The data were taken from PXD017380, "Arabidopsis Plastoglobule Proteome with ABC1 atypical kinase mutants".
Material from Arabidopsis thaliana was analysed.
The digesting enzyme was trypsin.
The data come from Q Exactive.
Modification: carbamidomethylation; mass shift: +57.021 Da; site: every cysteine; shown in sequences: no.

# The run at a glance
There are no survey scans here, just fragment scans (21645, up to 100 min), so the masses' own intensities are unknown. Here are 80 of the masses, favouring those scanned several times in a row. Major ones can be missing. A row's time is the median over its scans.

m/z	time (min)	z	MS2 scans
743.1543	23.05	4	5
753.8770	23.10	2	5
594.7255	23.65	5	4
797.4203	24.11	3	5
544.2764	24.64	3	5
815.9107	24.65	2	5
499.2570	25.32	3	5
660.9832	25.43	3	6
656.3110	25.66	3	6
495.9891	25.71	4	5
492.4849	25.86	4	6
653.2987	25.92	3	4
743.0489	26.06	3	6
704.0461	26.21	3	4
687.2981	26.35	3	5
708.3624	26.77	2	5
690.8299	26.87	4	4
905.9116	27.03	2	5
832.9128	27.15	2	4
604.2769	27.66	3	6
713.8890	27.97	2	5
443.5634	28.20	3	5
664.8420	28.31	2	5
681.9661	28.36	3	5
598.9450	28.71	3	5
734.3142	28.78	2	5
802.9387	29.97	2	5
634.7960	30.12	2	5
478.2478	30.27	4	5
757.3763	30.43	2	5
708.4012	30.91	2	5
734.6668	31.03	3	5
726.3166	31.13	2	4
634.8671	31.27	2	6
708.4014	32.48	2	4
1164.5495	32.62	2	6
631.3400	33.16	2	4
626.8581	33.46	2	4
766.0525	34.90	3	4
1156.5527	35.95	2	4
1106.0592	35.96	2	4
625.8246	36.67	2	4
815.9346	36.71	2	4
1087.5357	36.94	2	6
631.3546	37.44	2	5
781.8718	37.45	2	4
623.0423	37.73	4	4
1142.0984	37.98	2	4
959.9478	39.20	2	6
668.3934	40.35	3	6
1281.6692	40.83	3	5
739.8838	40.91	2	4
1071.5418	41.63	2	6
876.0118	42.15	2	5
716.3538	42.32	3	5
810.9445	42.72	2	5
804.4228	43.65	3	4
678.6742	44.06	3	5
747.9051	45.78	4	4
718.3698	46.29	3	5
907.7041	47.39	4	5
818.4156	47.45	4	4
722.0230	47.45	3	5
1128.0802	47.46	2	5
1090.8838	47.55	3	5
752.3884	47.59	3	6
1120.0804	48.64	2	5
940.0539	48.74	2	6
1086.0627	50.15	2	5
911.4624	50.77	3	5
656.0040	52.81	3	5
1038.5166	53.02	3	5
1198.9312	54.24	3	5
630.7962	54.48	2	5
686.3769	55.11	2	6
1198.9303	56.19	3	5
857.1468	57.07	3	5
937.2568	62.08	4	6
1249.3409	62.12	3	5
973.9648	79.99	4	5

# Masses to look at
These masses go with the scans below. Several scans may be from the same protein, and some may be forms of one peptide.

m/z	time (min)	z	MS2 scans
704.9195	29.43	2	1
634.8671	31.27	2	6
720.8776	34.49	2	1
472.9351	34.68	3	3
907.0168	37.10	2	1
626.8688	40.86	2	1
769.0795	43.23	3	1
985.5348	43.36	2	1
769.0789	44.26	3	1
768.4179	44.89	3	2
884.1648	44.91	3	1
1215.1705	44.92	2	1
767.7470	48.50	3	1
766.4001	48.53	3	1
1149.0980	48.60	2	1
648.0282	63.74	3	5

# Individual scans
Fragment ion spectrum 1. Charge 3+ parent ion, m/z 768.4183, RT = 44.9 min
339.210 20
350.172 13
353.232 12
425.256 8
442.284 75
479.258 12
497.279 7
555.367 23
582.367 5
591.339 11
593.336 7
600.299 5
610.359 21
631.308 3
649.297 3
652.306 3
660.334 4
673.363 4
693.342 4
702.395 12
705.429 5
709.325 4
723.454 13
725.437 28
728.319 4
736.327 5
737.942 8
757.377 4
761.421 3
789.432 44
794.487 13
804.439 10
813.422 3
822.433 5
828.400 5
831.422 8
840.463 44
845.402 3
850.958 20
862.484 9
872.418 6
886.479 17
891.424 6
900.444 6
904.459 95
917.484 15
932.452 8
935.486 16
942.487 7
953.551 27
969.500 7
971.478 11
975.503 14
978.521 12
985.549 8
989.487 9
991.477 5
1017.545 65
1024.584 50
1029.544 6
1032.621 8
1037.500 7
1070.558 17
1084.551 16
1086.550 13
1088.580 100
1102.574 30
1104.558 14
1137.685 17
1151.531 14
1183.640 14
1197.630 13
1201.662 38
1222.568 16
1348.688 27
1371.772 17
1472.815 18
Ions assigned:
- 442.284: y4
- 555.367: y5
- 702.395: y6
- 789.432: y7
- 904.459: y8
- 1017.545: y9
- 1088.580: y10
- 1201.662: y11
- 1371.772: y13
- 1472.815: y14
- 350.172: b3
- 831.422: b7
- 989.487: b9
- 1102.574: b10
- 425.256: y4-NH3
- 725.437: y7-CH4SO
- 840.463: y8-CH4SO
- 1024.584: y10-CH4SO
- 1070.558: y10-H2O
- 1183.640: y11-H2O
- 813.422: b7-H2O
- 971.478: b9-H2O
- 1084.551: b10-H2O
- 610.359: PLQTGL internal
ID: SVYE[+14.0157]PLQTGLIAIDSM[+15.9949]IPIGR
Probability: 0.85
From: ATP synthase subunit alpha, chloroplastic (atpA, P56757)

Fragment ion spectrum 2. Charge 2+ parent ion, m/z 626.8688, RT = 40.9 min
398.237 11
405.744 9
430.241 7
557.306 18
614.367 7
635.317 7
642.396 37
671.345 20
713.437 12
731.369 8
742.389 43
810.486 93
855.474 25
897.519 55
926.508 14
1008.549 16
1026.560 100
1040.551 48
Ions assigned:
- 642.396: y6
- 713.437: y7
- 810.486: y8
- 405.744: y8(2+)
- 897.519: y9
- 1026.560: y10
- 1008.549: y10-H2O
ID: LIESPAPGIISR
Probability: 0.90
From: ATP synthase subunit alpha, chloroplastic (atpA, P56757)

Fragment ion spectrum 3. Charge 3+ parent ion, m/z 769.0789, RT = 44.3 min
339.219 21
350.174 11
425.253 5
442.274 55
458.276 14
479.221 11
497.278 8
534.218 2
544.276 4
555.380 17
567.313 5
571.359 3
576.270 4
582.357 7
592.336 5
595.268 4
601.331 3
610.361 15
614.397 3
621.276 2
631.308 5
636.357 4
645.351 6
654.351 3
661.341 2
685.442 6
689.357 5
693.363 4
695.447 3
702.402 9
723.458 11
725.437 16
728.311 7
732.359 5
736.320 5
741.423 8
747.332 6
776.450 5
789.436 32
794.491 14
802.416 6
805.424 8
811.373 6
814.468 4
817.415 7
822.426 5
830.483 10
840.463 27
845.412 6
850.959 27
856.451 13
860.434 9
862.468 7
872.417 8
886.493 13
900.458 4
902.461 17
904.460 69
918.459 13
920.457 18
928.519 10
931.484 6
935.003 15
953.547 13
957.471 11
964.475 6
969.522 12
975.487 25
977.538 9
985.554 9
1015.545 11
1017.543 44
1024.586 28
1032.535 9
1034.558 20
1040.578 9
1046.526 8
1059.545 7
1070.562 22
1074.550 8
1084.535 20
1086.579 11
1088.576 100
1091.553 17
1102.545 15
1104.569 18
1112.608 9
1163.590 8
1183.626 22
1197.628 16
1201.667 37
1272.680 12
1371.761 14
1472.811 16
Ions assigned: nothing assigned
ID: no reliable match

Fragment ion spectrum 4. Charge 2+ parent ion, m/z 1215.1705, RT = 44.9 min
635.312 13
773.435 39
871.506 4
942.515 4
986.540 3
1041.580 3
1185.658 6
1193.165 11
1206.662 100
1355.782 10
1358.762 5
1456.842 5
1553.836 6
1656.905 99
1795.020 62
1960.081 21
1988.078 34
Ions assigned:
- 773.435: y7
- 1185.658: y11
- 1355.782: y13
- 1456.842: y14
- 1795.020: y17
- 635.312: b5
- 1656.905: b15
- 1988.078: b18
- 1206.662: parent-NH3(2+)
ID: RSVYEPLQTGLIAIDSMIPIGR
Probability: 0.90
From: ATP synthase subunit alpha, chloroplastic (atpA, P56757)

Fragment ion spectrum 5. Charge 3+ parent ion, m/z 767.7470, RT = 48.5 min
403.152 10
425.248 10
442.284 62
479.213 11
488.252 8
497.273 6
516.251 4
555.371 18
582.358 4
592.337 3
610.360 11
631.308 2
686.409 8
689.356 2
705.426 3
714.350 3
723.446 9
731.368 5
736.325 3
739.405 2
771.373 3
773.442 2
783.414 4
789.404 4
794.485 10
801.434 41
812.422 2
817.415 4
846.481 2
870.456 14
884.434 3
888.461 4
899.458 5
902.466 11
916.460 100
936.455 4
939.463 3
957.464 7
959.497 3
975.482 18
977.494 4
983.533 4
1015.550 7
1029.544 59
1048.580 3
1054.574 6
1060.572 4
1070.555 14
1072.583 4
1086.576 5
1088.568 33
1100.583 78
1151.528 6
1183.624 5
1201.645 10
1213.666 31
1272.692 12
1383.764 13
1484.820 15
Ions assigned:
- 442.284: y4
- 686.409: y6
- 801.434: y7
- 916.460: y8
- 1029.544: y9
- 1100.583: y10
- 1213.666: y11
- 1383.764: y13
- 1484.820: y14
- 479.213: b4
- 689.356: b6
- 817.415: b7
- 975.482: b9
- 1088.568: b10
- 1201.645: b11
- 1272.692: b12
- 425.248: y4-NH3
- 783.414: y7-H2O
- 957.464: b9-H2O
- 1070.555: b10-H2O
- 1060.572: a10
- 497.273: PLQTG internal
- 610.360: PLQTGL internal
ID: SVYEPLQTGLIAIDS[+27.9949]MIPIGR
Probability: 0.90
From: ATP synthase subunit alpha, chloroplastic (atpA, P56757)

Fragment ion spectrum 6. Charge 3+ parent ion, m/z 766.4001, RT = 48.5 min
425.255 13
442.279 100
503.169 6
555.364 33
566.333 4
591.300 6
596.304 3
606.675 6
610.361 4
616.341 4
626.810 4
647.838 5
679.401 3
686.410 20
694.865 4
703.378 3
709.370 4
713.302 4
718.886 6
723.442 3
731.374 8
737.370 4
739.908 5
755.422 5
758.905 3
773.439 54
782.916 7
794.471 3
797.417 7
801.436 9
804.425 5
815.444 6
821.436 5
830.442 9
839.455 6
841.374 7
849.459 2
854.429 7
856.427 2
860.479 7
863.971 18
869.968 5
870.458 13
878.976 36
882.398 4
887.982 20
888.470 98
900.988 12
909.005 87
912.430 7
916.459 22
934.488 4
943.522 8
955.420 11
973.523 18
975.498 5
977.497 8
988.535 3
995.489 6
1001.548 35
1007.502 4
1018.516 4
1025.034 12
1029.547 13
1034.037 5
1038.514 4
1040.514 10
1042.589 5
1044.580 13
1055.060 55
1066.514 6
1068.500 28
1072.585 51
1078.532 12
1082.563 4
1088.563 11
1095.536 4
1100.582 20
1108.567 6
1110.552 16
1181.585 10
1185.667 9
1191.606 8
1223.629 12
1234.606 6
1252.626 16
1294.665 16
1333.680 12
Relative to scan 4, this peptide measures about 132.15 Da lighter. Recurring here: that scan's y7 and y11. Shifted by that mass: scan 4's b5 to 503.169 (b4 here).
Ions assigned:
- 442.279: y4
- 555.364: y5
- 686.410: y6
- 773.439: y7
- 888.470: y8
- 1001.548: y9
- 1072.585: y10
- 1185.667: y11
- 503.169: b4
- 713.302: b6
- 841.374: b7
- 425.255: y4-NH3
- 755.422: y7-H2O
- 870.458: y8-H2O
- 610.361: PLQTGL internal
ID: SVYEPLQTGLIAIDSMIPIGR plus an aluminium ion in place of three protons (+23.958 Da), site not determined
Probability: 0.90
From: ATP synthase subunit alpha, chloroplastic (atpA, P56757)

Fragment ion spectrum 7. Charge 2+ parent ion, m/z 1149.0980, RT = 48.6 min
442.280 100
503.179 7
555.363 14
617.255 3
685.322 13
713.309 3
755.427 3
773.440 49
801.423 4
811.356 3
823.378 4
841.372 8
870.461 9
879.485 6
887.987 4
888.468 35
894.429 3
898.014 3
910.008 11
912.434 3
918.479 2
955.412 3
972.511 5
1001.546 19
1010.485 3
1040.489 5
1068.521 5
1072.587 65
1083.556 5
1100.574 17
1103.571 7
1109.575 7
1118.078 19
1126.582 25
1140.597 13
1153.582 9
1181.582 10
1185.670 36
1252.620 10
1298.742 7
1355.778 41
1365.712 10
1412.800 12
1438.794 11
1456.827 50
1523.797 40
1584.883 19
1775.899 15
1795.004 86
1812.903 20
Same neutral mass as scan 6, at another charge and at about the same time. Recurring here: that scan's b7, y4, y5, y7, y8, y9, y10 and y11.
Ions assigned:
- 442.280: y4
- 555.363: y5
- 773.440: y7
- 888.468: y8
- 1001.546: y9
- 1072.587: y10
- 1185.670: y11
- 1355.778: y13
- 1456.827: y14
- 1584.883: y15
- 898.014: y17(2+)
- 503.179: b4
- 713.309: b6
- 841.372: b7
- 755.427: y7-H2O
- 870.461: y8-H2O
ID: SVYEPLQTGLIAIDSMIPIGR with an aluminium ion in place of three protons (+23.958 Da); the site is not settled
Probability: 0.90
From: ATP synthase subunit alpha, chloroplastic (atpA, P56757)

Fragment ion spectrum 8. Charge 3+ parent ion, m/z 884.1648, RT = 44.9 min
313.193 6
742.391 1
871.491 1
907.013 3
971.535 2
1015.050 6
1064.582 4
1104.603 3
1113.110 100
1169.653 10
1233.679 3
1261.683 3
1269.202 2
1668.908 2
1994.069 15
Ions assigned:
- 742.391: y7
- 871.491: y16(2+)
- 907.013: y17(2+)
- 971.535: y18(2+)
- 1015.050: y19(2+)
- 1064.582: y20(2+)
- 1113.110: y21(2+)
- 1169.653: y22(2+)
- 1233.679: y23(2+)
- 1269.202: y24(2+)
- 1104.603: y21-NH3(2+)
ID: IAQIPVSEAYLGRVINALANPIDGR
Probability: 0.90
From: ATP synthase subunit alpha, chloroplastic (atpA, P56757)

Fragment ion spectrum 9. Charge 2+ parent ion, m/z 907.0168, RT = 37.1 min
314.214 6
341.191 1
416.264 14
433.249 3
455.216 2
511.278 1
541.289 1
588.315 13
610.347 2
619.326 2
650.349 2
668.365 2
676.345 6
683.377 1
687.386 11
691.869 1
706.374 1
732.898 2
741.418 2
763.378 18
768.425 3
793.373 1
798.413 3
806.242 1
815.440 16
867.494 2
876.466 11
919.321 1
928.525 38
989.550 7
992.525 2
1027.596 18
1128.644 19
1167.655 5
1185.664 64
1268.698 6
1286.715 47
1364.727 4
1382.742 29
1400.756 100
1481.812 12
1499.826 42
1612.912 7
Ions assigned:
- 416.264: y4
- 588.315: y6
- 687.386: y7
- 815.440: y8
- 928.525: y9
- 1027.596: y10
- 1128.644: y11
- 1185.664: y12
- 1286.715: y13
- 1400.756: y14
- 1499.826: y15
- 1612.912: y16
- 798.413: y8-NH3
- 1167.655: y12-H2O
- 1268.698: y13-H2O
- 1382.742: y14-H2O
- 1481.812: y15-H2O
- 741.418: y15-H2O(2+)
- 668.365: b7-NH3
- 768.425: b8-H2O
- 867.494: b9-H2O
ID: VTIVNTGTVLQVGDGIAR
Probability: 0.99
From: ATP synthase subunit alpha, chloroplastic (atpA, P56757)

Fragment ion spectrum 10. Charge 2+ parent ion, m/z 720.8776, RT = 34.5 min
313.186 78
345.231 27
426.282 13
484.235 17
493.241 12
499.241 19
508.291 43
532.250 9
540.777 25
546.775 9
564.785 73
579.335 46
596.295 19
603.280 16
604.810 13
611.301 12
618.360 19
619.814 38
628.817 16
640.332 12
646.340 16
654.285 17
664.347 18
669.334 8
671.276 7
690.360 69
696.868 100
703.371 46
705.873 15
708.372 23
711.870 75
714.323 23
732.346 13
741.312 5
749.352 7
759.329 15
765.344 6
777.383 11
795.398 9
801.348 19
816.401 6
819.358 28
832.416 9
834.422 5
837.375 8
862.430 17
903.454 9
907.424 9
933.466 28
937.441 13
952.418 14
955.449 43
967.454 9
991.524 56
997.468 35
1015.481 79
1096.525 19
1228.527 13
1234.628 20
Ions assigned: nothing assigned
ID: unknown

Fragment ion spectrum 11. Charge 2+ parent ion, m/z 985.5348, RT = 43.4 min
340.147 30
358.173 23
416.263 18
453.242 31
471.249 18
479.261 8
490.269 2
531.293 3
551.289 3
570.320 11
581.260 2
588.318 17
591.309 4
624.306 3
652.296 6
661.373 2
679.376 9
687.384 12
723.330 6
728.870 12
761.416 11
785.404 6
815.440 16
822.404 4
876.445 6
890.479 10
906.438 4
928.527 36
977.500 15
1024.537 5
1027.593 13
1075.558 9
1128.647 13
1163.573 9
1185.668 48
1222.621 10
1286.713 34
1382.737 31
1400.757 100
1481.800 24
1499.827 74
Compared with scan 9, this peptide measures about 157.04 Da heavier. Shared peaks include scan 9's y8, y9, y10, y11, y12, y13, y14 and y15.
Ions assigned:
- 416.263: y4
- 531.293: y5
- 588.318: y6
- 687.384: y7
- 815.440: y8
- 928.527: y9
- 1027.593: y10
- 1128.647: y11
- 1185.668: y12
- 1286.713: y13
- 1400.757: y14
- 1499.827: y15
- 471.249: b4
- 570.320: b5
- 785.404: b7
- 1481.800: y15-H2O
- 340.147: b3-H2O
- 453.242: b4-H2O
- 1024.537: b10-H2O
ID: [+27.9949]-EVTIVNTGTVLQVGDGIAR
Probability: 0.65
Alternatives: EVT[+27.9949]IVNTGTVLQVGDGIAR, probability 0.20
From: ATP synthase subunit alpha, chloroplastic (atpA, P56757)

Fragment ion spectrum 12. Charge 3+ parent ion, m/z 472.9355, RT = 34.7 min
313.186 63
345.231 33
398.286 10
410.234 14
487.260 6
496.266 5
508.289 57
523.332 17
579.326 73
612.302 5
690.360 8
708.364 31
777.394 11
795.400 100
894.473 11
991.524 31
Ions assigned:
- 345.231: y3
- 508.289: y4
- 579.326: y5
- 708.364: y6
- 795.400: y7
- 894.473: y8
- 991.524: y9
- 496.266: y9(2+)
- 313.186: b3
- 523.332: b5
- 690.360: y6-H2O
- 777.394: y7-H2O
- 487.260: y9-H2O(2+)
ID: IAQIPVSEAYLGR
Probability: 0.99
From: ATP synthase subunit alpha, chloroplastic (atpA, P56757)

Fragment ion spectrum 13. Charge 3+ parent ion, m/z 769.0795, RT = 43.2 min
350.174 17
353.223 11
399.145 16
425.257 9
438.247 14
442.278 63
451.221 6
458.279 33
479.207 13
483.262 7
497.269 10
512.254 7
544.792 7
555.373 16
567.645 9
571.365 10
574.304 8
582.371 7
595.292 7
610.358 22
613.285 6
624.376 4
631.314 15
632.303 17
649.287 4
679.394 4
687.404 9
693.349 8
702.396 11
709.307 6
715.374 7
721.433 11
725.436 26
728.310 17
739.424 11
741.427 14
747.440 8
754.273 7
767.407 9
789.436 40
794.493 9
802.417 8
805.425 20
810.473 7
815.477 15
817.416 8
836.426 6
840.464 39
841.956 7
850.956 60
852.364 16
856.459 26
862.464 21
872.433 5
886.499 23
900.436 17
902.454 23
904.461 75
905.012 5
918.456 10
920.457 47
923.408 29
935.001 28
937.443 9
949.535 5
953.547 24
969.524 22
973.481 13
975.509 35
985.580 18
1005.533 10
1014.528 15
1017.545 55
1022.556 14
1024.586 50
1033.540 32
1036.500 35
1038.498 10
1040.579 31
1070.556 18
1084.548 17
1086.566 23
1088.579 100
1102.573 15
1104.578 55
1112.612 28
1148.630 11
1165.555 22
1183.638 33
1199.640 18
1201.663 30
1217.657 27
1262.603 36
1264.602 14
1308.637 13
Ions assigned: nothing assigned
ID: no peptide assigned

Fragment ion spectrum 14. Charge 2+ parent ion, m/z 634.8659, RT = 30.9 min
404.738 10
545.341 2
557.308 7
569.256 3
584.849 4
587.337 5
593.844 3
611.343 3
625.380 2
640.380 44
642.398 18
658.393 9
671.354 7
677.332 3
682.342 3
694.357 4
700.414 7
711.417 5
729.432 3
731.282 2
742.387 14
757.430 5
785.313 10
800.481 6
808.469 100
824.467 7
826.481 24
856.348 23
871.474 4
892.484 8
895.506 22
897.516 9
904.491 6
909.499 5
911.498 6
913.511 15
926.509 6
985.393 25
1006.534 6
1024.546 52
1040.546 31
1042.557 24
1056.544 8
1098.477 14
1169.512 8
Compared with scan 2, the neutral mass is about 15.99 Da heavier. Moved by the same mass: scan 2's y6 to 658.393, y7 to 729.432, y8 to 826.481, y9 to 913.511, y10 to 1042.557.
Ions assigned:
- 545.341: y5
- 658.393: y6
- 729.432: y7
- 826.481: y8
- 913.511: y9
- 1042.557: y10
- 611.343: b6
- 640.380: y6-H2O
- 711.417: y7-H2O
- 808.469: y8-H2O
- 404.738: y8-H2O(2+)
- 895.506: y9-H2O
- 1024.546: y10-H2O
ID: LIESPAP[+15.9949]GIISR
Probability: 0.90
From: ATP synthase subunit alpha, chloroplastic (atpA, P56757)

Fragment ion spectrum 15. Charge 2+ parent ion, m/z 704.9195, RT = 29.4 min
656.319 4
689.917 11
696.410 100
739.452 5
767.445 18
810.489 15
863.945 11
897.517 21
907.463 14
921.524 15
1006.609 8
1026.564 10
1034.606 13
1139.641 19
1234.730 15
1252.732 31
Compared with scan 2, this peptide measures about 156.10 Da heavier. Shared peaks include that scan's y8, y9 and y10.
Ions assigned:
- 810.489: y8
- 897.517: y9
- 1026.564: y10
- 1139.641: y11
- 1252.732: y12
- 696.410: b6
- 767.445: b7
- 921.524: b9
- 1034.606: b10
- 1234.730: b12
- 739.452: a7
- 1006.609: a10
ID: RLIESPAPGIISR
Probability: 0.99
From: ATP synthase subunit alpha, chloroplastic (atpA, P56757)

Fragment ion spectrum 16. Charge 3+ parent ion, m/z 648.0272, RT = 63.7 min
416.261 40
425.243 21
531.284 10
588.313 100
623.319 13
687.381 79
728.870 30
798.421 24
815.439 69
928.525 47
Relative to scan 9, this peptide measures about 129.04 Da heavier. The peaks in common include that scan's y4, y6, y7, y8 and y9.
Ions assigned:
- 416.261: y4
- 531.284: y5
- 588.313: y6
- 687.381: y7
- 815.439: y8
- 928.525: y9
- 798.421: y8-NH3
- 425.243: b4-H2O
ID: EVTIVNTGTVLQVGDGIAR
Probability: 0.90
From: ATP synthase subunit alpha, chloroplastic (atpA, P56757)

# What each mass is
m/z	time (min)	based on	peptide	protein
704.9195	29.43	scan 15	RLIESPAPGIISR	atpA
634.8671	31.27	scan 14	LIESPAP[+15.9949]GIISR	atpA
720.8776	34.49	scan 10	unknown	-
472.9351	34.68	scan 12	IAQIPVSEAYLGR	atpA
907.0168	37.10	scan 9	VTIVNTGTVLQVGDGIAR	atpA
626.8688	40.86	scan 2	LIESPAPGIISR	atpA
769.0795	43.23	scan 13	unknown	-
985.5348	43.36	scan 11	[+27.9949]-EVTIVNTGTVLQVGDGIAR (site uncertain)	atpA
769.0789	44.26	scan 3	unknown	-
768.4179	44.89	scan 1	SVYE[+14.0157]PLQTGLIAIDSM[+15.9949]IPIGR	atpA
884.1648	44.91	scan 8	IAQIPVSEAYLGRVINALANPIDGR	atpA
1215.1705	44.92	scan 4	RSVYEPLQTGLIAIDSMIPIGR	atpA
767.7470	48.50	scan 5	SVYEPLQTGLIAIDS[+27.9949]MIPIGR	atpA
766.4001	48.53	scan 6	SVYEPLQTGLIAIDSMIPIGR, carrying an aluminium ion in place of three protons (+23.958 Da) at an undetermined site	atpA
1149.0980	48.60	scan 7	SVYEPLQTGLIAIDSMIPIGR with an aluminium ion in place of three protons (+23.958 Da); the site is not settled	atpA
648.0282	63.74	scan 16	EVTIVNTGTVLQVGDGIAR	atpA

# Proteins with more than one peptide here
- Scans 1, 2, 4, 5, 6, 7, 8, 9, 11, 12, 14, 15 and 16: 8 peptides of ATP synthase subunit alpha, chloroplastic (atpA, P56757). These scans cover residues 23-41, 95-119 and 128-162 of its 507 residues.